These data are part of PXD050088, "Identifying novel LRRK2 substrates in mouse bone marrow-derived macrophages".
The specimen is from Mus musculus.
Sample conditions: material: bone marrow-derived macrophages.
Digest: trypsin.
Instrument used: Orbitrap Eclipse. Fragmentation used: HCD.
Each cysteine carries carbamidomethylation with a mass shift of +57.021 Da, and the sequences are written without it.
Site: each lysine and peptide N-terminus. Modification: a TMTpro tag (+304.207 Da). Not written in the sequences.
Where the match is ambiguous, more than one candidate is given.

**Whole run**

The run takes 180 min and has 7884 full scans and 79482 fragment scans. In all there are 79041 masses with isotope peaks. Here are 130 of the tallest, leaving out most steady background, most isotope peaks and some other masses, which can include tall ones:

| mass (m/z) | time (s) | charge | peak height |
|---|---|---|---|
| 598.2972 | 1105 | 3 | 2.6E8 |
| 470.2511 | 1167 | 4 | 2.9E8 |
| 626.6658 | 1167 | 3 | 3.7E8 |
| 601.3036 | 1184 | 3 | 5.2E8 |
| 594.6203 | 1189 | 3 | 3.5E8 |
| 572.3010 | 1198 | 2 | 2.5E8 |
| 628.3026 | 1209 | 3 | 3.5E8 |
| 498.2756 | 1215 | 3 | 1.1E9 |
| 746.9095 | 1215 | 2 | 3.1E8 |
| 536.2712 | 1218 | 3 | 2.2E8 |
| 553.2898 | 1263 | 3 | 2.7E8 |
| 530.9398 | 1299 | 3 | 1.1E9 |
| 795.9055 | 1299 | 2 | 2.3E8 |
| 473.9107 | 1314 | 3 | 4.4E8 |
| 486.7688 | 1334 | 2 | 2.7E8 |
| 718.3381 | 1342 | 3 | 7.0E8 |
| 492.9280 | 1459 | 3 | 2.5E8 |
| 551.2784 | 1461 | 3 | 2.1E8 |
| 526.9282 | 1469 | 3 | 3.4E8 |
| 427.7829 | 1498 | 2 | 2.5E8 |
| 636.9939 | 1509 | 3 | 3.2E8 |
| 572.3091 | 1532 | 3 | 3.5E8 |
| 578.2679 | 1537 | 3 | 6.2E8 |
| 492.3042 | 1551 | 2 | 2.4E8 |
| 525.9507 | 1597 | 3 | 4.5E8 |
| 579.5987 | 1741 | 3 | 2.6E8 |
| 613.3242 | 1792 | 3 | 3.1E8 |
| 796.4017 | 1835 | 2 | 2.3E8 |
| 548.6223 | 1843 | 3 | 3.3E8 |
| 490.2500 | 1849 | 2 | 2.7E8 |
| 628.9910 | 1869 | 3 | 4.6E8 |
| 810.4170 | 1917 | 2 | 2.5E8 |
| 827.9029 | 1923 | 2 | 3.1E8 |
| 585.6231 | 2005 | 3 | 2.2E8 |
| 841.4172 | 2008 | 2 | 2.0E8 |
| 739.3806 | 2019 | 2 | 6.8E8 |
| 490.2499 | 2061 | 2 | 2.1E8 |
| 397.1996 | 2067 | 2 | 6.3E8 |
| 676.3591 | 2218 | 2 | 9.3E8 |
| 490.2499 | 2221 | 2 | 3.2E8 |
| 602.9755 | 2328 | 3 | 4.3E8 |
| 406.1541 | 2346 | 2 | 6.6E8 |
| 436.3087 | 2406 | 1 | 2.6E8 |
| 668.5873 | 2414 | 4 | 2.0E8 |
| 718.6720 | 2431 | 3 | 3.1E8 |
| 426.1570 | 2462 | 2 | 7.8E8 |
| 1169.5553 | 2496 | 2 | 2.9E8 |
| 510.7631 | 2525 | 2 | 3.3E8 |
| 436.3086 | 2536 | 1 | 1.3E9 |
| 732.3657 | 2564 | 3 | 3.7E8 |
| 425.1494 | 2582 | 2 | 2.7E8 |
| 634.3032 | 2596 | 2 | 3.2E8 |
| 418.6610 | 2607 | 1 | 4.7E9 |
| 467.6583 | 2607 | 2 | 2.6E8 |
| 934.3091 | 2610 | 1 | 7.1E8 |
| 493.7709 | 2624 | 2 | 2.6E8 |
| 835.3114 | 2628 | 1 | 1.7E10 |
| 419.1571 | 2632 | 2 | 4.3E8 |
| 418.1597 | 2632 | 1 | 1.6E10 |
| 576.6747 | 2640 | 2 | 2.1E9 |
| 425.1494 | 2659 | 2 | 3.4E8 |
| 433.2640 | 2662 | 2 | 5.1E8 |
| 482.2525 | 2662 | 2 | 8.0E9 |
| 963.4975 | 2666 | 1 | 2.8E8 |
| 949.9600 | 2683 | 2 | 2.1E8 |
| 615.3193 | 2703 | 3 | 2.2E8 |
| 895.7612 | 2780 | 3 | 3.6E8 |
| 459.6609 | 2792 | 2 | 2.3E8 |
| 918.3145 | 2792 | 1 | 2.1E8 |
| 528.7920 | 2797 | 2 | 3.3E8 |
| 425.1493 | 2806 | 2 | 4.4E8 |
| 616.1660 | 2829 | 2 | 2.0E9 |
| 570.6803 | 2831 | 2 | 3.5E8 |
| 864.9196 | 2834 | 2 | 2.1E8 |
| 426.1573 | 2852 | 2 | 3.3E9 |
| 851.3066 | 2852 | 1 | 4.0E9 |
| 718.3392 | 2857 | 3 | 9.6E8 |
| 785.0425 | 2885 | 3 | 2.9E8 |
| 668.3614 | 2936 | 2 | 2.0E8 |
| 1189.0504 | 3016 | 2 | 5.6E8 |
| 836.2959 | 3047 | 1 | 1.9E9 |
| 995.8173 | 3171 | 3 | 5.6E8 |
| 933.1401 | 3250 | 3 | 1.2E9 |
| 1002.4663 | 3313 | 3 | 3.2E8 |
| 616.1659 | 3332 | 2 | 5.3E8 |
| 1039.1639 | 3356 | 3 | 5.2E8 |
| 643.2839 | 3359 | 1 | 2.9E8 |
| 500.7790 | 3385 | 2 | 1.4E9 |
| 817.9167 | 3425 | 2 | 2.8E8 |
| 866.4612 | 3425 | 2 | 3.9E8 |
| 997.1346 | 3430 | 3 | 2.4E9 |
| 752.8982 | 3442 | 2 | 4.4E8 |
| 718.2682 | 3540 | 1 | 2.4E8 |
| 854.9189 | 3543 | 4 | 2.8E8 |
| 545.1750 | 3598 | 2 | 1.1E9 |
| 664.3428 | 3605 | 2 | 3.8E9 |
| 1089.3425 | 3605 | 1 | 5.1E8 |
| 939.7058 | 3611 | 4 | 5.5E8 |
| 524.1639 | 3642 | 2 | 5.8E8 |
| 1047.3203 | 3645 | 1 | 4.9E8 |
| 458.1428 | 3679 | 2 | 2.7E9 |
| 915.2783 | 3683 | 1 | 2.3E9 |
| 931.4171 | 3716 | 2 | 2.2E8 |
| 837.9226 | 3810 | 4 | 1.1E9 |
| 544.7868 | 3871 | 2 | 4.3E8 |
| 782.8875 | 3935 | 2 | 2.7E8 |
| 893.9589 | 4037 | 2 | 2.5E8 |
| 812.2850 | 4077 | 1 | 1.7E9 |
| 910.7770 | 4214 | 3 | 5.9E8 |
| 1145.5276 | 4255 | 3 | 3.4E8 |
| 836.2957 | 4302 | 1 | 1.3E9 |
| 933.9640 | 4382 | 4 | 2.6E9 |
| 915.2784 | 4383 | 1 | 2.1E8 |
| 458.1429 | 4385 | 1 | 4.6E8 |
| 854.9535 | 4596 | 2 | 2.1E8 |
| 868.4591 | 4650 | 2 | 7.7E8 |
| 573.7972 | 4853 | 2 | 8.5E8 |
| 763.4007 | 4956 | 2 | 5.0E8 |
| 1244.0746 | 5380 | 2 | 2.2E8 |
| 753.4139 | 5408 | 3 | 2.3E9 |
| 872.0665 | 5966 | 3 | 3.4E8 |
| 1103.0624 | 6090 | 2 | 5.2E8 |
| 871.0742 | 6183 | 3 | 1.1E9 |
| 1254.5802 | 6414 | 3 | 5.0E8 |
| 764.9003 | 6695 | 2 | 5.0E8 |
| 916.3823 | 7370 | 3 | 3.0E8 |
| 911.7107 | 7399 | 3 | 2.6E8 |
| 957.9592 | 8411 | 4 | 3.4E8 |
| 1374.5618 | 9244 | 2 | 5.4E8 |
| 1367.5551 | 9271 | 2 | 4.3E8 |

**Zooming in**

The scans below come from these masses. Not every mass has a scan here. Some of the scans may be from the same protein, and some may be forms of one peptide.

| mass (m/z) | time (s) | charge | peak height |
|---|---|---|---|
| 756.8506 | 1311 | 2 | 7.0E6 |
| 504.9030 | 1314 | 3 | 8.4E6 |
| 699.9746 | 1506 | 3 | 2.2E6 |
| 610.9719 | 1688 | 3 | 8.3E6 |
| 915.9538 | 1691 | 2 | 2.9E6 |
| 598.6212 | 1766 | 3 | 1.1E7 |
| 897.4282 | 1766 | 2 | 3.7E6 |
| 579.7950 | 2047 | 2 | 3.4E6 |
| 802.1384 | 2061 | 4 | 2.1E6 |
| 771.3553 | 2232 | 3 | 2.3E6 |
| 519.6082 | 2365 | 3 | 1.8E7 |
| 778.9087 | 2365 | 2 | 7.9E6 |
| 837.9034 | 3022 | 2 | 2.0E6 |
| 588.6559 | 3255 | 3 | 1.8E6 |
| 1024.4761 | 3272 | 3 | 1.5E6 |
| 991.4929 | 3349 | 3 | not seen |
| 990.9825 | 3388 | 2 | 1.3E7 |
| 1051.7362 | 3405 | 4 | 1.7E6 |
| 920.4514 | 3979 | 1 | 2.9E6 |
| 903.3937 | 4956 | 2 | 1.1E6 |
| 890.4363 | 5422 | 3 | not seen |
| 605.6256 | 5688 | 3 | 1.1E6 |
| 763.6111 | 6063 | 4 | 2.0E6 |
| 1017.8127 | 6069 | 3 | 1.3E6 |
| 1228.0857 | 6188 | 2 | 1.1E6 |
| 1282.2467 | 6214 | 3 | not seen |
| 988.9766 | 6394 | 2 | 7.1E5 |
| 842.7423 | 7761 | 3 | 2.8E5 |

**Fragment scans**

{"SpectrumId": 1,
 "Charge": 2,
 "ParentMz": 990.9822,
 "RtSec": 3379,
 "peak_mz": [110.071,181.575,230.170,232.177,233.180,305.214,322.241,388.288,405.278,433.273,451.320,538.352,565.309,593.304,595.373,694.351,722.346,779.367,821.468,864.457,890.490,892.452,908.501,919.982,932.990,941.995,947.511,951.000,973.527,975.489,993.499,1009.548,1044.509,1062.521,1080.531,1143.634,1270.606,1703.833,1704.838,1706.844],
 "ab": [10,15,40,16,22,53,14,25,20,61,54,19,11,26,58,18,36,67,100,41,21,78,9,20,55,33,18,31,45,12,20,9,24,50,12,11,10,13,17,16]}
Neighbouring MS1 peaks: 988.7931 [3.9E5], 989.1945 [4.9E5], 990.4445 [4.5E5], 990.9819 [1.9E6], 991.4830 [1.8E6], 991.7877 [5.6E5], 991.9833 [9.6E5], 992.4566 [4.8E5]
Candidate peptides: {"QCEGITS[+79.9663]PEGSK": "confident"}
Source protein: Protein phosphatase methylesterase 1 (Ppme1, Q8BVQ5)
Fragment assignments:
| m/z | ion |
|---|---|
| 305.214 | intact tag |
| 405.278 | a1 |
| 433.273 | b1 |
| 451.320 | y1 |
| 538.352 | y2 |
| 565.309 | a2 |
| 593.304 | b2 |
| 595.373 | y3 |
| 694.351 | a3 |
| 722.346 | b3 |
| 779.367 | b4 |
| 821.468 | y5 |
| 864.457 | a5 |
| 890.490 | y6-H3PO4 |
| 892.452 | b5 |
| 941.995 | p-H3PO4++ |
| 975.489 | b6-H2O |
| 993.499 | b6 |
| 1062.521 | b7-H3PO4 |

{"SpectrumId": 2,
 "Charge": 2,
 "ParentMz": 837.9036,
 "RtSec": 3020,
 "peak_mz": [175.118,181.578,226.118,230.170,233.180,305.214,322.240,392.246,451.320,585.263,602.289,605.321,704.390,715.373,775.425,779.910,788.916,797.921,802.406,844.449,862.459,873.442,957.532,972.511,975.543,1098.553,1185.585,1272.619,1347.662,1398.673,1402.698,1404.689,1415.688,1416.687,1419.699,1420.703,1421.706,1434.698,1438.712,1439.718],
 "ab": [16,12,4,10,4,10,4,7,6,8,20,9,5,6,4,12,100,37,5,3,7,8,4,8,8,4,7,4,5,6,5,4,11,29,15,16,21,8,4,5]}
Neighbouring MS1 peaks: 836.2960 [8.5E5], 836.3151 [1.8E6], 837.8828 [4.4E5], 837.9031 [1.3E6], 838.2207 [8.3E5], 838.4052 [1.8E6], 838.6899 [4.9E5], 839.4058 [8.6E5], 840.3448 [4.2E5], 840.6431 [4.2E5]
Candidate peptides: {"SSGS[+79.9663]VASLPQSDR": "fairly confident", "SS[+79.9663]GSVASLPQSDR": "doubtful"}
Source protein: CLIP-associating protein 2 (Clasp2, Q8BRT1)
Fragment assignments (best match):
| m/z | ion |
|---|---|
| 175.118 | y1 |
| 226.118 | internal-PQ |
| 305.214 | intact tag |
| 392.246 | b1 |
| 585.263 | y5-NH3 |
| 602.289 | y5 |
| 605.321 | b4-H3PO4 |
| 704.390 | b5-H3PO4 |
| 715.373 | y6 |
| 775.425 | b6-H3PO4 |
| 788.916 | p-H3PO4++ |
| 802.406 | y7 |
| 862.459 | b7-H3PO4 |
| 873.442 | y8 |
| 972.511 | y9 |
| 975.543 | b8-H3PO4 |
| 1098.553 | y11-H3PO4 |
| 1185.585 | y12-H3PO4 |

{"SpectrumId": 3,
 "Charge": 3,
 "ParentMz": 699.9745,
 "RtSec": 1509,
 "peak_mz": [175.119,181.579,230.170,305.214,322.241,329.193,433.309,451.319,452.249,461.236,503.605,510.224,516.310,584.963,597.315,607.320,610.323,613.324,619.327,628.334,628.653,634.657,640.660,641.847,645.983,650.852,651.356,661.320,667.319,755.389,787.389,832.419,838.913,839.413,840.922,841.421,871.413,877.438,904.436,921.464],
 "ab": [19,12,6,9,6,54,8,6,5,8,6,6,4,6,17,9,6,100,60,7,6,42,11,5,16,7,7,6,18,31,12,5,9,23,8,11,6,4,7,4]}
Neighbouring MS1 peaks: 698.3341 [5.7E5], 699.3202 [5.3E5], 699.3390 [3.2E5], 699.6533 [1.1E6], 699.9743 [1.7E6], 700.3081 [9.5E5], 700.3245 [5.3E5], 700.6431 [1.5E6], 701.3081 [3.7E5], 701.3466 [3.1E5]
Candidate peptides: {"M[+15.9949]VSQSQPGSRS[+79.9663]GS[+79.9663]PGR": "doubtful", "M[+15.9949]VSQSQPGS[+79.9663]RSGS[+79.9663]PGR": "doubtful", "M[+15.9949]VS[+79.9663]QSQPGSRSGS[+79.9663]PGR": "doubtful", "M[+15.9949]VSQS[+79.9663]QPGSRSGS[+79.9663]PGR": "doubtful"}
Source protein: CLIP-associating protein 2 (Clasp2, Q8BRT1), if the peptide is right
Fragment assignments (best match):
| m/z | ion |
|---|---|
| 175.119 | y1 |
| 305.214 | intact tag |
| 329.193 | y3 |
| 452.249 | b1 |
| 510.224 | y10-H3PO4++ |
| 667.319 | p-H3PO4+++ |

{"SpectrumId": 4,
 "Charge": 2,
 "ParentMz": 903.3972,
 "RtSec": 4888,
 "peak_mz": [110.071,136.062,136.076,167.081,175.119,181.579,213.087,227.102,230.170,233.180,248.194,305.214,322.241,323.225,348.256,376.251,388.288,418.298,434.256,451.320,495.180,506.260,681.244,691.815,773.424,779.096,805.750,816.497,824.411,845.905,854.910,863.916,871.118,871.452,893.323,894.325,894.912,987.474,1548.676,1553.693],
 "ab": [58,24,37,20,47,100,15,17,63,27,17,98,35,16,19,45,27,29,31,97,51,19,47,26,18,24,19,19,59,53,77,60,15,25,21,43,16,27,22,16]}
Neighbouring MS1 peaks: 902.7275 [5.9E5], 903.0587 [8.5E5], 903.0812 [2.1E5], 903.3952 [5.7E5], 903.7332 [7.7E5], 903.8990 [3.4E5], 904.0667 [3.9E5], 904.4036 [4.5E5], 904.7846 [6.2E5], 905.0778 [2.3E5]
Candidate peptides: {"ASS[+79.9663]LGIPDADCCR": "tentative", "AS[+79.9663]SLGIPDADCCR": "doubtful"}
Source protein: Mitogen-activated protein kinase kinase kinase kinase 1 (Map4k1, P70218), if the peptide is right
Fragment assignments (best match):
| m/z | ion |
|---|---|
| 175.119 | y1 |
| 305.214 | intact tag |
| 348.256 | a1 |
| 376.251 | b1 |
| 495.180 | y3 |
| 681.244 | y5 |
| 893.323 | y7 |

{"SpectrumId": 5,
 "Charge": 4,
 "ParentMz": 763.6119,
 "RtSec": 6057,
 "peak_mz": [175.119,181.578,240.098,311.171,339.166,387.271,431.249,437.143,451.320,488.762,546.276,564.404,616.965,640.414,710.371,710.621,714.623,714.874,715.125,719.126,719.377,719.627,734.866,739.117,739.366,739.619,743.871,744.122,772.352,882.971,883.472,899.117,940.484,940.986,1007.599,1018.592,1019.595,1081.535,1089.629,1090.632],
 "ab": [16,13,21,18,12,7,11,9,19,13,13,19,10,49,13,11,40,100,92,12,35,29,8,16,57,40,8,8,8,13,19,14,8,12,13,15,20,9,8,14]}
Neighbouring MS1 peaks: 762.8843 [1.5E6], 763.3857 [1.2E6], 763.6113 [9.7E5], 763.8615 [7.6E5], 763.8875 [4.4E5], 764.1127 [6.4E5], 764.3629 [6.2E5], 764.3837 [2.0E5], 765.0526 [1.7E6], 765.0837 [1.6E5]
Candidate peptides: {"FRS[+79.9663]PSDDGSGGIRDDGQLS[+79.9663]PGVLVR": "leaning", "FRSPS[+79.9663]DDGSGGIRDDGQLS[+79.9663]PGVLVR": "doubtful"}
Source protein: Mitogen-activated protein kinase kinase kinase kinase 1 (Map4k1, P70218)
Fragment assignments (best match):
| m/z | ion |
|---|---|
| 175.119 | y1 |
| 387.271 | y3 |
| 431.249 | b5-H3PO4++ |
| 488.762 | b6-H3PO4++ |
| 546.276 | b7-H3PO4++ |
| 640.414 | y6 |
| 739.117 | p-H3PO4++++ |
| 772.352 | b12-NH3++ |
| 882.971 | y18-H3PO4++ |
| 883.472 | y18-H3PO4++ 13C |
| 940.484 | y19-H3PO4++ |
| 940.986 | y19-H3PO4++ 13C |
| 1007.599 | y10-H3PO4 |

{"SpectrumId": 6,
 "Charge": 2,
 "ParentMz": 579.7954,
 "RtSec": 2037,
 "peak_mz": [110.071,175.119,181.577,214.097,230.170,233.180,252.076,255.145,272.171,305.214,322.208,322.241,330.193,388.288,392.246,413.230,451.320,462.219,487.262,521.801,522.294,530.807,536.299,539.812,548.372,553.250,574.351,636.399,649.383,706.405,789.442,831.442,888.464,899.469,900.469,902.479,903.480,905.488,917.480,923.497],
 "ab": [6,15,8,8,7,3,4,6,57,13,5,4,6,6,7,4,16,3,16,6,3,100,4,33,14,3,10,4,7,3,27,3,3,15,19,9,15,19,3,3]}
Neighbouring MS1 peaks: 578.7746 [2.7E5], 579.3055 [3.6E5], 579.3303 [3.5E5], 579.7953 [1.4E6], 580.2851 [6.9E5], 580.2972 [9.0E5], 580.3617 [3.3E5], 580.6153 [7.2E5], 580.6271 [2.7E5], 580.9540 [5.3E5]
Candidate peptides: {"SSGLGT[+79.9663]PR": "fairly confident"}
Source protein: Pleckstrin homology domain-containing family G member 3 (Plekhg3, Q4VAC9)
Fragment assignments:
| m/z | ion |
|---|---|
| 175.119 | y1 |
| 255.145 | y2-NH3 |
| 272.171 | y2 |
| 305.214 | intact tag |
| 392.246 | b1 |
| 530.807 | p-H3PO4++ |
| 536.299 | b3 |
| 649.383 | b4 |
| 706.405 | b5 |
| 789.442 | b6-H3PO4 |

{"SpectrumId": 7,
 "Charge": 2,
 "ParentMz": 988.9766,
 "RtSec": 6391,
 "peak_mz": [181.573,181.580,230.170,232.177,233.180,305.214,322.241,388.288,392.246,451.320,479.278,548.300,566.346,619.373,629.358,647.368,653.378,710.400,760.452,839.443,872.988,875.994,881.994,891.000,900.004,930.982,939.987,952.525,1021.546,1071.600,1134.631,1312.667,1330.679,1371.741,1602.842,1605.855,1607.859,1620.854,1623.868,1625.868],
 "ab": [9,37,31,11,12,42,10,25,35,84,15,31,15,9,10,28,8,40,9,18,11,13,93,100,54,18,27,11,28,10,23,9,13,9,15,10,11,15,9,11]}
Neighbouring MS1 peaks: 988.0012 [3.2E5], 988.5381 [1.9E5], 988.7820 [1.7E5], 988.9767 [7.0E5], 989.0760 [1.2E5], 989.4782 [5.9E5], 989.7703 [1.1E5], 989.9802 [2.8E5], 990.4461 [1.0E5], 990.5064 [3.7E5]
Candidate peptides: {"SSS[+79.9663]VLS[+79.9663]LEGSDK": "confident"}
Source protein: Pleckstrin homology domain-containing family G member 3 (Plekhg3, Q4VAC9)
Fragment assignments:
| m/z | ion |
|---|---|
| 305.214 | intact tag |
| 392.246 | b1 |
| 451.320 | y1 |
| 479.278 | b2 |
| 548.300 | b3-H3PO4 |
| 566.346 | y2 |
| 647.368 | b4-H3PO4 |
| 653.378 | y3 |
| 710.400 | y4 |
| 760.452 | b5-H3PO4 |
| 839.443 | y5 |
| 939.987 | p-H3PO4++ |
| 952.525 | y6 |
| 1021.546 | y7-H3PO4 |
| 1134.631 | y8-H3PO4 |

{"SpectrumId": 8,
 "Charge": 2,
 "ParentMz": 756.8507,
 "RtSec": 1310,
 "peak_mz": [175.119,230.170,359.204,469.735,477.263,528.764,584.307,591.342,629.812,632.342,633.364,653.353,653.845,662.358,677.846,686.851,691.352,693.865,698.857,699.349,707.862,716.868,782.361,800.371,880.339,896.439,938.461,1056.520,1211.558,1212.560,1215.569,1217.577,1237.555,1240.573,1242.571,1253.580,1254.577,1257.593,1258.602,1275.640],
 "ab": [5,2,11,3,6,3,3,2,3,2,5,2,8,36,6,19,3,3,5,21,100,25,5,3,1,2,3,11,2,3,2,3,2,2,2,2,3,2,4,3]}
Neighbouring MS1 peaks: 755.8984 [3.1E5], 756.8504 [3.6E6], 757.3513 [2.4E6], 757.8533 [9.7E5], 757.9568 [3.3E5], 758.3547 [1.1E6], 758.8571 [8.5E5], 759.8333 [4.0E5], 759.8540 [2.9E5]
Candidate peptides: {"GDRPPCS[+79.9663]PSR": "fairly confident"}
Source protein: Polypyrimidine tract-binding protein 3 (Ptbp3, Q8BHD7)
Fragment assignments:
| m/z | ion |
|---|---|
| 175.119 | y1 |
| 359.204 | y3 |
| 469.735 | y8-H3PO4++ |
| 477.263 | b2 |
| 528.764 | b7-H3PO4++ |
| 633.364 | b3 |
| 707.862 | p-H3PO4++ |
| 782.361 | y7-H3PO4 |
| 880.339 | y7 |
| 938.461 | y8-H3PO4 |
| 1056.520 | b7-H3PO4 |

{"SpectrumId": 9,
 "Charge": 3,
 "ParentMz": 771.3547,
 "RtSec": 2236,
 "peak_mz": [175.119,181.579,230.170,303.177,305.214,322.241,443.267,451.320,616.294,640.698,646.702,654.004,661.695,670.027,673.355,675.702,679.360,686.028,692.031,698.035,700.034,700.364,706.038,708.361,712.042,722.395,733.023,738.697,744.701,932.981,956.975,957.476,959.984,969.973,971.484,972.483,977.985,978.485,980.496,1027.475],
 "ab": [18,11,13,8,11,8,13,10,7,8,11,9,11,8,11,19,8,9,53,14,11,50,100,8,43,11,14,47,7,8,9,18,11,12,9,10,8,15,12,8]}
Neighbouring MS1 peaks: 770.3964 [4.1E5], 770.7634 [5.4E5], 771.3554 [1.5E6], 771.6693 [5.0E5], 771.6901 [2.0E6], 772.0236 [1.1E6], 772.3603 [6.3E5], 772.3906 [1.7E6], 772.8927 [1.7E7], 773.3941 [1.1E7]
Candidate peptides: {"S[+79.9663]QGCSREAS[+79.9663]PSRLSVAR": "doubtful", "SQGCS[+79.9663]REAS[+79.9663]PSRLSVAR": "doubtful", "S[+79.9663]QGCS[+79.9663]REASPSRLSVAR": "doubtful"}
Source protein: CLIP-associating protein 2 (Clasp2, Q8BRT1), if the peptide is right
Fragment assignments (best match):
| m/z | ion |
|---|---|
| 175.119 | y1 |
| 305.214 | intact tag |
| 443.267 | y8++ |
| 738.697 | p-H3PO4+++ |

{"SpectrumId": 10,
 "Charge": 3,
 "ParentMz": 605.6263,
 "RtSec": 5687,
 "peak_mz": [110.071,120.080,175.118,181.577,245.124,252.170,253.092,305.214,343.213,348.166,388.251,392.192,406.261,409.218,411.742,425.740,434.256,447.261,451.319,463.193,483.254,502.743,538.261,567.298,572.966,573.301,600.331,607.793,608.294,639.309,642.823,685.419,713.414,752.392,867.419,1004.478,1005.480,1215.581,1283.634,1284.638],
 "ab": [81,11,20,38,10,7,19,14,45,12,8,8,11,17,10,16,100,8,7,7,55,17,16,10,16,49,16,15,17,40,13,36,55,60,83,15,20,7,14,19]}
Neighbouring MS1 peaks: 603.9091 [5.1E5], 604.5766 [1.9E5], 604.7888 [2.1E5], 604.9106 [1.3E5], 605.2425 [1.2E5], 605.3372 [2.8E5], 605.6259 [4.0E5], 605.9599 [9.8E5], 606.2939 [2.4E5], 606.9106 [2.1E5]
Candidate peptides: {"EPS[+79.9663]LHDLTEFSR": "confident"}
Source protein: Fibroblast growth factor 13 (Fgf13, P70377)
Fragment assignments:
| m/z | ion |
|---|---|
| 110.071 | immonium H |
| 120.080 | immonium F |
| 175.118 | y1 |
| 245.124 | y2-NH3 |
| 253.092 | internal-HD |
| 305.214 | intact tag |
| 392.192 | y3-NH3 |
| 406.261 | a1 |
| 409.218 | y3 |
| 425.740 | b5-H3PO4++ |
| 434.256 | b1 |
| 483.254 | b6-H3PO4++ |
| 502.743 | y8++ |
| 538.261 | y4 |
| 572.966 | p-H3PO4+++ |
| 600.331 | b3-H3PO4 |
| 639.309 | y5 |
| 713.414 | b4-H3PO4 |
| 752.392 | y6 |
| 867.419 | y7 |
| 1004.478 | y8 |
| 1283.634 | y11-H3PO4 |
| 1284.638 | y11-H3PO4 13C |

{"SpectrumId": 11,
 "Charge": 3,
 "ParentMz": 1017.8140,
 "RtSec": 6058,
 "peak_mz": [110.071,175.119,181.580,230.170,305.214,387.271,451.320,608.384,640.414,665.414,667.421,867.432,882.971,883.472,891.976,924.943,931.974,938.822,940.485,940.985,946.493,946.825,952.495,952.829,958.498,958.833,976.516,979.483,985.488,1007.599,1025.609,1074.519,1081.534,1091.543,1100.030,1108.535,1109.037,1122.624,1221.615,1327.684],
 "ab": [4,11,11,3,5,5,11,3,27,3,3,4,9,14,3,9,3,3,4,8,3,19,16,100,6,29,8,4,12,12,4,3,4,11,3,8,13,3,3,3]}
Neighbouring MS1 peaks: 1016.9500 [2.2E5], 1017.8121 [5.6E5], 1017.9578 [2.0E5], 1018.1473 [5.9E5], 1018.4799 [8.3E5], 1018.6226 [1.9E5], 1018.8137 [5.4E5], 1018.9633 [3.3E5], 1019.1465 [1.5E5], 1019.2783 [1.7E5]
Candidate peptides: {"FRS[+79.9663]PSDDGSGGIRDDGQLS[+79.9663]PGVLVR": "leaning", "FRSPS[+79.9663]DDGSGGIRDDGQLS[+79.9663]PGVLVR": "doubtful"}
Source protein: Mitogen-activated protein kinase kinase kinase kinase 1 (Map4k1, P70218)
Fragment assignments (best match):
| m/z | ion |
|---|---|
| 175.119 | y1 |
| 305.214 | intact tag |
| 387.271 | y3 |
| 608.384 | b2 |
| 640.414 | y6 |
| 867.432 | b14-H3PO4++ |
| 882.971 | y18-H3PO4++ |
| 883.472 | y18-H3PO4++ 13C |
| 924.943 | b15-H3PO4++ |
| 940.485 | y19-H3PO4++ |
| 940.985 | y19-H3PO4++ 13C |
| 976.516 | b6-H3PO4 |
| 1007.599 | y10-H3PO4 |
| 1091.543 | b7-H3PO4 |
| 1122.624 | y11-H3PO4 |

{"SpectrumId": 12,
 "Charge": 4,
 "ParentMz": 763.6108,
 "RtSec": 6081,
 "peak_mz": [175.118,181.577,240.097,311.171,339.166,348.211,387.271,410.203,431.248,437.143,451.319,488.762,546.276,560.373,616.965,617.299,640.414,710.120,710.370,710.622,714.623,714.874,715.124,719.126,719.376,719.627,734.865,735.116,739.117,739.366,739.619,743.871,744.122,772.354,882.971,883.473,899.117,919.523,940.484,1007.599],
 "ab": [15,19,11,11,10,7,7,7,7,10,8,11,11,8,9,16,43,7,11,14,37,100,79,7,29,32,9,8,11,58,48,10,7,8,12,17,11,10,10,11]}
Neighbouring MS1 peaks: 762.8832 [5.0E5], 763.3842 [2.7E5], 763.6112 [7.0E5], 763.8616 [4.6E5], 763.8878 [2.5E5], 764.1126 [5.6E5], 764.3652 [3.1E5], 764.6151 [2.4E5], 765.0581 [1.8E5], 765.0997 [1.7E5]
Candidate peptides: {"FRS[+79.9663]PSDDGSGGIRDDGQLS[+79.9663]PGVLVR": "tentative", "FRSPS[+79.9663]DDGSGGIRDDGQLS[+79.9663]PGVLVR": "doubtful"}
Source protein: Mitogen-activated protein kinase kinase kinase kinase 1 (Map4k1, P70218)
Fragment assignments (best match):
| m/z | ion |
|---|---|
| 175.118 | y1 |
| 387.271 | y3 |
| 431.248 | b5-H3PO4++ |
| 488.762 | b6-H3PO4++ |
| 546.276 | b7-H3PO4++ |
| 640.414 | y6 |
| 739.117 | p-H3PO4++++ |
| 772.354 | b12-NH3++ |
| 882.971 | y18-H3PO4++ |
| 883.473 | y18-H3PO4++ 13C |
| 940.484 | y19-H3PO4++ |
| 1007.599 | y10-H3PO4 |

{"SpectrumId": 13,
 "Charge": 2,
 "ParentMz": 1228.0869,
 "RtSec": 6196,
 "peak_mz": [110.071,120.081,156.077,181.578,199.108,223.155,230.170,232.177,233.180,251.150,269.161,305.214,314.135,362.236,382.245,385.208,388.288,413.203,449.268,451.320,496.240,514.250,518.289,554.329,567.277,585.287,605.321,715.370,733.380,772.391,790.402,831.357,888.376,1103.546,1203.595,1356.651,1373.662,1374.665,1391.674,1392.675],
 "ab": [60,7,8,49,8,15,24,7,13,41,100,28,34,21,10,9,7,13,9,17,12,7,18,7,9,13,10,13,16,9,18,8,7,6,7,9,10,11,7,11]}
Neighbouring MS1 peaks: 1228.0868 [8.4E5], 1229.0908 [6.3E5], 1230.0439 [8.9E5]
Candidate peptides: {"GSS[+79.9663]SQGPSQTSTPTDVTAIHL": "leaning", "GSSS[+79.9663]QGPSQTSTPTDVTAIHL": "doubtful"}
Source protein: G1/S-specific cyclin-D3 (Ccnd3, P30282)
Fragment assignments (best match):
| m/z | ion |
|---|---|
| 110.071 | immonium H |
| 199.108 | internal-TP |
| 251.150 | y2-H2O |
| 269.161 | y2 |
| 305.214 | intact tag |
| 314.135 | internal-PTD |
| 362.236 | b1 |
| 382.245 | y3 |
| 413.203 | internal-PTDV |
| 449.268 | b2 |
| 514.250 | internal-PTDVT |
| 518.289 | b3-H3PO4 |
| 554.329 | y5 |
| 585.287 | internal-PTDVTA |
| 605.321 | b4-H3PO4 |
| 733.380 | b5-H3PO4 |
| 790.402 | b6-H3PO4 |
| 831.357 | b5 |
| 888.376 | b6 |
| 1203.595 | b10-H3PO4 |
| 1391.674 | b12-H3PO4 |
| 1392.675 | b12-H3PO4 13C |

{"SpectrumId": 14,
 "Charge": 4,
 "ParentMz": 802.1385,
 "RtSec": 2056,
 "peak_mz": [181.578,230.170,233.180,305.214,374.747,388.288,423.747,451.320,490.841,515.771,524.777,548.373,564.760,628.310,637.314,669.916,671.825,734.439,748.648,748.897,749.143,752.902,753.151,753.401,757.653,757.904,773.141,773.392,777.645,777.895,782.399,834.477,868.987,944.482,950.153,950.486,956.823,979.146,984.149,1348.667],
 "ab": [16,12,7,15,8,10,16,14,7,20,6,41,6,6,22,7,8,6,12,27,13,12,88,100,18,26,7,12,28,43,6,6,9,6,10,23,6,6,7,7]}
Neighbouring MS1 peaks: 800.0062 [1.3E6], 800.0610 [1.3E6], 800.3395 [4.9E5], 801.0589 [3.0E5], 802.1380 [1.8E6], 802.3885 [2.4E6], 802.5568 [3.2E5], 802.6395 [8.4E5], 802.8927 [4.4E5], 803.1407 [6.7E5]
Candidate peptides: {"RGGRDS[+79.9663]DQDS[+79.9663]AEEGTAEKPK": "fairly confident"}
Source protein: F-box/LRR-repeat protein 3 (Fbxl3, Q8C4V4)
Fragment assignments:
| m/z | ion |
|---|---|
| 305.214 | intact tag |
| 423.747 | b5++ |
| 451.320 | y1 |
| 490.841 | y3++ |
| 515.771 | b7-H3PO4++ |
| 548.373 | y2 |
| 564.760 | b7++ |
| 637.314 | b9-H3PO4++ |
| 669.916 | y7++ |
| 734.439 | y8++ |
| 777.645 | p-H3PO4++++ |
| 777.895 | p-H3PO4++++ 13C |
| 834.477 | y10++ |
| 868.987 | y11-H3PO4++ |

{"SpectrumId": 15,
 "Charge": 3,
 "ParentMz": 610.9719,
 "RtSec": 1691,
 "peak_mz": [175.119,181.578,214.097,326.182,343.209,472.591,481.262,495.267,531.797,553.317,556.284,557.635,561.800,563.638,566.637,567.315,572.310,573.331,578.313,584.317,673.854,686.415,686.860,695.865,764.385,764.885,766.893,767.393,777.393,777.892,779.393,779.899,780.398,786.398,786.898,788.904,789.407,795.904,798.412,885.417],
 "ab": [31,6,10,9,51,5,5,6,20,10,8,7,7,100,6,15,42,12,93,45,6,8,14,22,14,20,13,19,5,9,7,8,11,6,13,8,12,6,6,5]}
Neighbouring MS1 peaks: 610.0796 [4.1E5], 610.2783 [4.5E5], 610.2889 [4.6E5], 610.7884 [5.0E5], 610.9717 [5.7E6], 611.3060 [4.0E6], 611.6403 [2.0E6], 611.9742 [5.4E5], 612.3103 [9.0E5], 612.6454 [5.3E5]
Candidate peptides: {"RELTGSNASTS[+79.9663]PAR": "fairly confident"}
Source protein: Bromodomain adjacent to zinc finger domain protein 2A (Baz2a, Q91YE5)
Fragment assignments:
| m/z | ion |
|---|---|
| 175.119 | y1 |
| 326.182 | y3-NH3 |
| 343.209 | y3 |
| 531.797 | b7++ |
| 567.315 | b8++ |
| 573.331 | b2-NH3 |
| 578.313 | p-H3PO4+++ |
| 686.415 | b3-NH3 |
| 695.865 | b11-H3PO4++ |
| 779.899 | b13-H3PO4++ |
| 780.398 | b13-H3PO4++ 13C |

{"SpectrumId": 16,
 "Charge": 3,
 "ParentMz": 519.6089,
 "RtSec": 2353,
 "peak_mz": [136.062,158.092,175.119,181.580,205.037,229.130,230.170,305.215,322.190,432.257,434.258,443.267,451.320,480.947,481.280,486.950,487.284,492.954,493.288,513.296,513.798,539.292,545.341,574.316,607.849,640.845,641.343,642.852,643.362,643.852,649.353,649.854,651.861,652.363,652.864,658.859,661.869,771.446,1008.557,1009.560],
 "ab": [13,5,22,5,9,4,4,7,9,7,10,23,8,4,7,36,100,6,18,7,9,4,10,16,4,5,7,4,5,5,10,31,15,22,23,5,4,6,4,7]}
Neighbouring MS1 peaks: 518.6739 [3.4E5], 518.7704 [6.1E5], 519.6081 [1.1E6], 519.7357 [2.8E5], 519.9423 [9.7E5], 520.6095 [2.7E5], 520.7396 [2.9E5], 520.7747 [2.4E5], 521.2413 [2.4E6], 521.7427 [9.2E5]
Candidate peptides: {"EAS[+79.9663]PSRLSVAR": "confident"}
Source protein: CLIP-associating protein 2 (Clasp2, Q8BRT1)
Fragment assignments:
| m/z | ion |
|---|---|
| 158.092 | y1-NH3 |
| 175.119 | y1 |
| 229.130 | y2-NH3 |
| 305.215 | intact tag |
| 432.257 | y4 |
| 434.258 | b1 |
| 443.267 | y8++ |
| 486.950 | p-H3PO4+++ |
| 487.284 | b2-H2O |
| 513.296 | y10-H3PO4++ |
| 545.341 | y5 |
| 574.316 | b3-H3PO4 |
| 771.446 | y7-NH3 |

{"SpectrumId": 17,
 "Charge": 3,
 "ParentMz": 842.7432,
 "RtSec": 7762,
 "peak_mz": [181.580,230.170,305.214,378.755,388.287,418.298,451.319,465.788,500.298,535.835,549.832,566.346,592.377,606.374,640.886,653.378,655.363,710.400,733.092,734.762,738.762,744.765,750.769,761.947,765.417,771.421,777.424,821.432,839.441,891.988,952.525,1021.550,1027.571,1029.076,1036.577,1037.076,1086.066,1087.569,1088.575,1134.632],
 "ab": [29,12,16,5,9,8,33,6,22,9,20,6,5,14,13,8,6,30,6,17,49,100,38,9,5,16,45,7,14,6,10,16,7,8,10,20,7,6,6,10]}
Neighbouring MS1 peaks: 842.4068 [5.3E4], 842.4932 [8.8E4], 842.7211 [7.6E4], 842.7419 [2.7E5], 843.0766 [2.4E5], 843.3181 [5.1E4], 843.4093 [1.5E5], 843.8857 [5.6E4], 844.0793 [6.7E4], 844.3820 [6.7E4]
Compared with scan 7, this peptide measures about 549.27 Da heavier. The peaks in common include that scan's y1, y2, y3, y4, y5 and y6.
Candidate peptides: {"LIS[+79.9663]RSSS[+79.9663]VLS[+79.9663]LEGSDK": "leaning", "LISRSS[+79.9663]S[+79.9663]VLS[+79.9663]LEGSDK": "doubtful", "LIS[+79.9663]RSS[+79.9663]SVLS[+79.9663]LEGSDK": "doubtful", "LIS[+79.9663]RS[+79.9663]SSVLS[+79.9663]LEGSDK": "doubtful"}
Source protein: Pleckstrin homology domain-containing family G member 3 (Plekhg3, Q4VAC9)
Fragment assignments (best match):
| m/z | ion |
|---|---|
| 305.214 | intact tag |
| 378.755 | b4-H3PO4++ |
| 418.298 | b1 |
| 451.319 | y1 |
| 465.788 | b6-H3PO4++ |
| 566.346 | y2 |
| 653.378 | y3 |
| 655.363 | b9-H3PO4++ |
| 710.400 | y4 |
| 821.432 | y5-H2O |
| 839.441 | y5 |
| 952.525 | y6 |
| 1021.550 | y7-H3PO4 |
| 1134.632 | y8-H3PO4 |

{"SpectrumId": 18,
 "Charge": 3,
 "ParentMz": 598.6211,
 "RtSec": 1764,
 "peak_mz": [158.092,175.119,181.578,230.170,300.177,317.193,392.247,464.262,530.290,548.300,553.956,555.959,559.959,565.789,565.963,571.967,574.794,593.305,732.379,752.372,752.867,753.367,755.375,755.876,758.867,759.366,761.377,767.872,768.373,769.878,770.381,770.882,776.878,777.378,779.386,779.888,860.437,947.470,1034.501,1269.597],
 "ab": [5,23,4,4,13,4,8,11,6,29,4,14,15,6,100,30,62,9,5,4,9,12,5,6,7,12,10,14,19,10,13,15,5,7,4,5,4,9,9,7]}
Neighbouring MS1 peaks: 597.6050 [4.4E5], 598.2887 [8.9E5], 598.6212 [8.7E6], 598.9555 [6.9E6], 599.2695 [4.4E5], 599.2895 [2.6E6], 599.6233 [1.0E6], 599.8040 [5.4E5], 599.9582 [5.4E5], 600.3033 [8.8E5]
Candidate peptides: {"SSS[+79.9663]PSSQREFAAR": "fairly confident", "SS[+79.9663]SPSSQREFAAR": "doubtful"}
Source protein: Lamina-associated polypeptide 2, isoforms alpha/zeta (Tmpo, Q61033)
Fragment assignments (best match):
| m/z | ion |
|---|---|
| 158.092 | y1-NH3 |
| 175.119 | y1 |
| 317.193 | y3 |
| 392.247 | b1 |
| 464.262 | y4 |
| 548.300 | b3-H3PO4 |
| 565.789 | y10-H2O++ |
| 565.963 | p-H3PO4+++ |
| 574.794 | y10++ |
| 593.305 | y5 |
| 732.379 | b5-H3PO4 |
| 860.437 | y7-NH3 |
| 947.470 | b7-H3PO4 |
| 1034.501 | y9-NH3 |

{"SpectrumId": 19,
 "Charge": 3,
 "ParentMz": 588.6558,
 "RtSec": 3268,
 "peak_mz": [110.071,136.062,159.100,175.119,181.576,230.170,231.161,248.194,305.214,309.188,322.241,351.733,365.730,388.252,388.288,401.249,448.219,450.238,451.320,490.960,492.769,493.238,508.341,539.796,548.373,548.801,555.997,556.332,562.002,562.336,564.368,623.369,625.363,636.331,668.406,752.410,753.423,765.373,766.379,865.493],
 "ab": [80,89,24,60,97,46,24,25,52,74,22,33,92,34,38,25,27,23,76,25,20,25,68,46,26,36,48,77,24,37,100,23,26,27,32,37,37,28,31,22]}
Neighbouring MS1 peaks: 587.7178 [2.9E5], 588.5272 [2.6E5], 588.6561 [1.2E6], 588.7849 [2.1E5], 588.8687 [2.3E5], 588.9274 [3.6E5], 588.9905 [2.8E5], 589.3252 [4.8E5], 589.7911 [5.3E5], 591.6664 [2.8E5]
Candidate peptides: {"RSS[+79.9663]LAIEDGK": "fairly confident", "RS[+79.9663]SLAIEDGK": "doubtful"}
Source protein: Pleckstrin homology domain-containing family G member 3 (Plekhg3, Q4VAC9)
Fragment assignments (best match):
| m/z | ion |
|---|---|
| 231.161 | b1++ |
| 305.214 | intact tag |
| 309.188 | b3-H3PO4++ |
| 365.730 | b4-H3PO4++ |
| 401.249 | b5-H3PO4++ |
| 450.238 | b5++ |
| 451.320 | y1 |
| 508.341 | y2 |
| 555.997 | p-H3PO4+++ |
| 556.332 | p-H3PO4+++ 13C |
| 623.369 | y3 |
| 752.410 | y4 |
| 865.493 | y5 |

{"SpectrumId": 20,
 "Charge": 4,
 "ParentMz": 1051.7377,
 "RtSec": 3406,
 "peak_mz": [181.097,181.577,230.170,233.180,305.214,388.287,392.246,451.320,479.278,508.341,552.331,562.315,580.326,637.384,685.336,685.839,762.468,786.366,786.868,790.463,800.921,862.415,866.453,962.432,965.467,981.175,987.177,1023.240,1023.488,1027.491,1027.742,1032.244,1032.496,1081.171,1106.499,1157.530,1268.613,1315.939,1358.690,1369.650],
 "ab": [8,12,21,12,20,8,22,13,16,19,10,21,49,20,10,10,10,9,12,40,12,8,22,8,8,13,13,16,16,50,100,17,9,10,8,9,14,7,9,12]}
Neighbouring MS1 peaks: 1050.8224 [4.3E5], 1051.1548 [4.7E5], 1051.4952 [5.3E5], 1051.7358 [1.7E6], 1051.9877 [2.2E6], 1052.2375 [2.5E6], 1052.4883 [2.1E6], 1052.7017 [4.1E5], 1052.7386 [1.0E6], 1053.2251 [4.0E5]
Candidate peptides: {"SSTPLPTVSSSAENTRQNGSNDSDRYS[+79.9663]DNDEGK": "leaning", "SSTPLPTVSSSAENTRQNGSNDS[+79.9663]DRYSDNDEGK": "doubtful"}
Source protein: Lamina-associated polypeptide 2, isoforms alpha/zeta (Tmpo, Q61033), if the peptide is right
Fragment assignments (best match):
| m/z | ion |
|---|---|
| 305.214 | intact tag |
| 392.246 | b1 |
| 451.320 | y1 |
| 479.278 | b2 |
| 508.341 | y2 |
| 552.331 | a3 |
| 562.315 | b3-H2O |
| 580.326 | b3 |
| 637.384 | y3 |
| 685.336 | y9-H3PO4++ |
| 685.839 | y9-H3PO4++ 13C |
| 762.468 | a5 |
| 786.366 | y11-H3PO4++ |
| 786.868 | y11-H3PO4++ 13C |
| 790.463 | b5 |
| 866.453 | y5 |

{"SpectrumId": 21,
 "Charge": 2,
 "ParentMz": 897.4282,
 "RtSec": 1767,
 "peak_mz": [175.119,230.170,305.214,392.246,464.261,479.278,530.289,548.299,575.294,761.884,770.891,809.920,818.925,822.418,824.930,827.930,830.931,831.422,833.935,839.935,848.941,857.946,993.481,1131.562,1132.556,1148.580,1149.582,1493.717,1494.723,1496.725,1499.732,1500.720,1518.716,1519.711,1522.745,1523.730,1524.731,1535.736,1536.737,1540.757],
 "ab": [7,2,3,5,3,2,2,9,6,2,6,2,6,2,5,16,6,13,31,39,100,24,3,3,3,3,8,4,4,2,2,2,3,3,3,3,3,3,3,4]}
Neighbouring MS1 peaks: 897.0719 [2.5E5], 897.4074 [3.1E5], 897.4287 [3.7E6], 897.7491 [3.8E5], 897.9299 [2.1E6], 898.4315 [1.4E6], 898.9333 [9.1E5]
Same neutral mass as scan 18, in a different charge state and at about the same time. The peaks in common include scan 18's b1, y1 and y4.
Candidate peptides: {"SSS[+79.9663]PSSQREFAAR": "fairly confident"}
Source protein: Lamina-associated polypeptide 2, isoforms alpha/zeta (Tmpo, Q61033)
Fragment assignments:
| m/z | ion |
|---|---|
| 175.119 | y1 |
| 305.214 | intact tag |
| 392.246 | b1 |
| 464.261 | y4 |
| 479.278 | b2 |
| 548.299 | b3-H3PO4 |
| 575.294 | y5-H2O |
| 1131.562 | y10-NH3 |
| 1132.556 | y10-NH3 13C |
| 1148.580 | y10 |

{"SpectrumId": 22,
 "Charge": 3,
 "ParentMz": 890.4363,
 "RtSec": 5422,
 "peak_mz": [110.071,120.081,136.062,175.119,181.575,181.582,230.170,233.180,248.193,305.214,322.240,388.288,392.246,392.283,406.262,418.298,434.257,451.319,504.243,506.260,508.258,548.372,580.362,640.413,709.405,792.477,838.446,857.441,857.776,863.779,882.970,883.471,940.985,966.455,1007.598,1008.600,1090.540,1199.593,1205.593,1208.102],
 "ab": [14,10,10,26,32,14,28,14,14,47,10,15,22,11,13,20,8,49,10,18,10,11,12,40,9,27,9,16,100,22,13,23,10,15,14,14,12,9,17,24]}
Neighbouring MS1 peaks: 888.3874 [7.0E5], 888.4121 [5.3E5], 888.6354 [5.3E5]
Candidate peptides: {"SPSDDGSGGIRDDGQLS[+79.9663]PGVLVR at M+1": "tentative", "DM[+15.9949]FMETTRAGRSQEEEK": "doubtful"}
Source protein: Mitogen-activated protein kinase kinase kinase kinase 1 (Map4k1, P70218), if the peptide is right
Fragment assignments (best match):
| m/z | ion |
|---|---|
| 175.119 | y1 |
| 305.214 | intact tag |
| 392.246 | b1 |
| 640.413 | y6 |
| 857.441 | p-H3PO4+++ |
| 857.776 | p-H3PO4+++ 13C |
| 882.970 | y18-H3PO4++ |
| 883.471 | y18-H3PO4++ 13C |
| 1007.598 | y10-H3PO4 |
| 1008.600 | y10-H3PO4 13C |

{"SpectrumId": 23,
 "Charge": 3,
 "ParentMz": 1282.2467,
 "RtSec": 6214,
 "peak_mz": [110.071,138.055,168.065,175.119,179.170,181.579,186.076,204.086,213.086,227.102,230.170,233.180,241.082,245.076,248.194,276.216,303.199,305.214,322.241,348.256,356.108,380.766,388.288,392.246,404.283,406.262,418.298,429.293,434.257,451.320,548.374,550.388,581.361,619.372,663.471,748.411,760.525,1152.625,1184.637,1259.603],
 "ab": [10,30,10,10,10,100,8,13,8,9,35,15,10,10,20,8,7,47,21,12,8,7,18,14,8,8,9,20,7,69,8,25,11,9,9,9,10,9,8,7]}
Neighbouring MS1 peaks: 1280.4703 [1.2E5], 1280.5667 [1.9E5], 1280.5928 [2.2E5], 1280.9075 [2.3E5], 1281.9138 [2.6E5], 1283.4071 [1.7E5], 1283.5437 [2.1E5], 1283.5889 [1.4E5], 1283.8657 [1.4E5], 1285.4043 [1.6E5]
Candidate peptides: unassigned

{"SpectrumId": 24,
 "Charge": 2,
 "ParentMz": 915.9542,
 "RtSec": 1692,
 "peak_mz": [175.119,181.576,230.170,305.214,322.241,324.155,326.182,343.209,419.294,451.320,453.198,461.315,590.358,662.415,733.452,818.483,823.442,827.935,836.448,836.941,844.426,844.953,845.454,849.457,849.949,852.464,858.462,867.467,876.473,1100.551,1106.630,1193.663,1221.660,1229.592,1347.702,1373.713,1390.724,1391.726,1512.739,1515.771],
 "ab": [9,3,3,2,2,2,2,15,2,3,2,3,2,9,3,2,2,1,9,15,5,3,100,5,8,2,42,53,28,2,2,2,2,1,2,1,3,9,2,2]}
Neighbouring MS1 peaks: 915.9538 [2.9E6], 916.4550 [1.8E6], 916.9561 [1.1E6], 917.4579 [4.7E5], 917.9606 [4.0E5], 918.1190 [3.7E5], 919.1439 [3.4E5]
Candidate peptides: {"RELTGSNASTS[+79.9663]PAR": "tentative", "RELTGS[+79.9663]NASTSPAR": "doubtful", "RELTGSNAS[+79.9663]TSPAR": "doubtful", "RELT[+79.9663]GSNASTSPAR": "doubtful"}
Source protein: Bromodomain adjacent to zinc finger domain protein 2A (Baz2a, Q91YE5)
Fragment assignments (best match):
| m/z | ion |
|---|---|
| 175.119 | y1 |
| 305.214 | intact tag |
| 326.182 | y3-NH3 |
| 343.209 | y3 |
| 461.315 | b1 |
| 590.358 | b2 |
| 1390.724 | b11-H3PO4 |

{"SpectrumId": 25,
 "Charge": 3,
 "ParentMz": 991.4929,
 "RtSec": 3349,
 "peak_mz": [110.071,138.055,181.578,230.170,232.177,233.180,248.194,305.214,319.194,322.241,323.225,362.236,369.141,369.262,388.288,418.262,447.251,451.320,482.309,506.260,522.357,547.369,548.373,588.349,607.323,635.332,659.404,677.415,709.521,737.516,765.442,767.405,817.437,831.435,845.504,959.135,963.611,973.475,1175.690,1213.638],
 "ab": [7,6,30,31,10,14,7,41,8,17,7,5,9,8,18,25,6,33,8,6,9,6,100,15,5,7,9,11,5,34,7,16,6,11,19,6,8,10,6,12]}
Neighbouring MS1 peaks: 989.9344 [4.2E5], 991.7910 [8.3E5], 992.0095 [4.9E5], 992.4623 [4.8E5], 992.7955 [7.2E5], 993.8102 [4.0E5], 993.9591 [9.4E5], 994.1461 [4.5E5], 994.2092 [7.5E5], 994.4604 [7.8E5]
Candidate peptides: {"KPEPDGGEDQPSDS[+79.9663]PAEPK": "leaning", "KPEPDGGEDQPS[+79.9663]DSPAEPK": "doubtful"}
Source protein: OTU domain-containing protein 7B (Otud7b, B2RUR8)
Fragment assignments (best match):
| m/z | ion |
|---|---|
| 305.214 | intact tag |
| 369.262 | b1++ |
| 451.320 | y1 |
| 482.309 | b3++ |
| 548.373 | y2 |
| 588.349 | b5++ |
| 607.323 | y9-H3PO4++ |
| 659.404 | y3-H2O |
| 677.415 | y3 |
| 709.521 | a1 |
| 737.516 | b1 |
| 767.405 | b9++ |
| 831.435 | b10++ |
| 845.504 | y5 |
| 963.611 | b3 |
| 1175.690 | b5 |
| 1213.638 | y9-H3PO4 |

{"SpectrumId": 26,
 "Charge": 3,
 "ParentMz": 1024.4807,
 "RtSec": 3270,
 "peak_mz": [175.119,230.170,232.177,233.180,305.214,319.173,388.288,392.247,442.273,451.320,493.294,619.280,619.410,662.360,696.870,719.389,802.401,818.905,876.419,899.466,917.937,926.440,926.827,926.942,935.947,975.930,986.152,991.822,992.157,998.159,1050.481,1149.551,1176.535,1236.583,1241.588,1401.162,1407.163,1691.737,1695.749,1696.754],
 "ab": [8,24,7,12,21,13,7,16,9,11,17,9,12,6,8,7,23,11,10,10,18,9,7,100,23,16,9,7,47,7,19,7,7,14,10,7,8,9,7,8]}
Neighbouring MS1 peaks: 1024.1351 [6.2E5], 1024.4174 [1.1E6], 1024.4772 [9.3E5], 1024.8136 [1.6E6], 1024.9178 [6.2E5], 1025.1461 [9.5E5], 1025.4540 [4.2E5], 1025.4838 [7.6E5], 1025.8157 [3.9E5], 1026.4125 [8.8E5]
Candidate peptides: {"STPES[+79.9663]GESDKESVGSSSLGNEGSR": "leaning", "STPESGES[+79.9663]DKESVGSSSLGNEGSR": "doubtful"}
Source protein: OTU domain-containing protein 7B (Otud7b, B2RUR8)
Fragment assignments (best match):
| m/z | ion |
|---|---|
| 175.119 | y1 |
| 305.214 | intact tag |
| 319.173 | y3 |
| 392.247 | b1 |
| 493.294 | b2 |
| 619.280 | y6 |
| 719.389 | b4 |
| 899.466 | y15++ |
| 991.822 | p-H3PO4+++ |
| 1050.481 | y11 |
| 1149.551 | y12 |
| 1176.535 | b9-H3PO4 |
| 1236.583 | y13 |

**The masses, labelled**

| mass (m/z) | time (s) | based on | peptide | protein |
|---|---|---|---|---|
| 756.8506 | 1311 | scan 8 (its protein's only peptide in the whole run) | GDRPPCS[+79.9663]PSR | Ptbp3 (rests on one peptide) |
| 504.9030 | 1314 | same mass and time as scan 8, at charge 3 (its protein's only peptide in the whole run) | GDRPPCS[+79.9663]PSR | Ptbp3 (rests on one peptide) |
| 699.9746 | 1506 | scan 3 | M[+15.9949]VSQSQPGSRS[+79.9663]GS[+79.9663]PGR (only a guess) | Clasp2, if the peptide is right |
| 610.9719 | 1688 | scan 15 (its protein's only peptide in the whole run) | RELTGSNASTS[+79.9663]PAR | Baz2a (rests on one peptide) |
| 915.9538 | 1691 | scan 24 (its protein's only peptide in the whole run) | RELTGSNASTS[+79.9663]PAR (site uncertain) | Baz2a (rests on one peptide) |
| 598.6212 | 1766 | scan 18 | SSS[+79.9663]PSSQREFAAR (site uncertain) | Tmpo |
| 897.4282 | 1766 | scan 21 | SSS[+79.9663]PSSQREFAAR | Tmpo |
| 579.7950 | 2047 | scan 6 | SSGLGT[+79.9663]PR | Plekhg3 |
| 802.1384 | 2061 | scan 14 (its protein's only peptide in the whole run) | RGGRDS[+79.9663]DQDS[+79.9663]AEEGTAEKPK | Fbxl3 (rests on one peptide) |
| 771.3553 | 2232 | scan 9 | S[+79.9663]QGCSREAS[+79.9663]PSRLSVAR (only a guess) | Clasp2, if the peptide is right |
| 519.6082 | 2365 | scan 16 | EAS[+79.9663]PSRLSVAR | Clasp2 |
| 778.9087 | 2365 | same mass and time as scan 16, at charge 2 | EAS[+79.9663]PSRLSVAR | Clasp2 |
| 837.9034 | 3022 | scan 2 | SSGS[+79.9663]VASLPQSDR (site uncertain) | Clasp2 |
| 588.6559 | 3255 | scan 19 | RSS[+79.9663]LAIEDGK (site uncertain) | Plekhg3 |
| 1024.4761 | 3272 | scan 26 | STPES[+79.9663]GESDKESVGSSSLGNEGSR (site uncertain) | Otud7b |
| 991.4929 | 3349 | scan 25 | KPEPDGGEDQPSDS[+79.9663]PAEPK (site uncertain) | Otud7b |
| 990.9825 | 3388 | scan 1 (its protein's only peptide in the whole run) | QCEGITS[+79.9663]PEGSK | Ppme1 (rests on one peptide) |
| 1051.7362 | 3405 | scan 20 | SSTPLPTVSSSAENTRQNGSNDSDRYS[+79.9663]DNDEGK (uncertain) | Tmpo, if the peptide is right |
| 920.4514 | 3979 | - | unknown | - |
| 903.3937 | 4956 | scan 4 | ASS[+79.9663]LGIPDADCCR (uncertain) | Map4k1, if the peptide is right |
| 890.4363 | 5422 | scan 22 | SPSDDGSGGIRDDGQLS[+79.9663]PGVLVR at M+1 (uncertain) | Map4k1, if the peptide is right |
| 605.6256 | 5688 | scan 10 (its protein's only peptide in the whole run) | EPS[+79.9663]LHDLTEFSR | Fgf13 (rests on one peptide) |
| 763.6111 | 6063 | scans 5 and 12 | FRS[+79.9663]PSDDGSGGIRDDGQLS[+79.9663]PGVLVR (site uncertain) | Map4k1 |
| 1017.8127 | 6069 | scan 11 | FRS[+79.9663]PSDDGSGGIRDDGQLS[+79.9663]PGVLVR (site uncertain) | Map4k1 |
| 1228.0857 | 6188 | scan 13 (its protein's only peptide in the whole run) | GSS[+79.9663]SQGPSQTSTPTDVTAIHL (site uncertain) | Ccnd3 (rests on one peptide) |
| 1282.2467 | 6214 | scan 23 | unknown | - |
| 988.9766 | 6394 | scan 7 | SSS[+79.9663]VLS[+79.9663]LEGSDK | Plekhg3 |
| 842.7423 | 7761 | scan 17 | LIS[+79.9663]RSSS[+79.9663]VLS[+79.9663]LEGSDK (site uncertain) | Plekhg3 |

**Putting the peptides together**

- Scans 2 and 16: 2 peptides of CLIP-associating protein 2 (Clasp2, Q8BRT1). These scans cover residues 316-328 and 511-521 of its 1286 residues. Scans 3 and 9 may belong here too.
- Scans 6, 7, 17 and 19: 4 peptides of Pleckstrin homology domain-containing family G member 3 (Plekhg3, Q4VAC9). These scans cover residues 735-768 of its 1341 residues.
- Scans 25 and 26: 2 peptides of OTU domain-containing protein 7B (Otud7b, B2RUR8). These scans cover residues 460-483 and 667-685 of its 840 residues.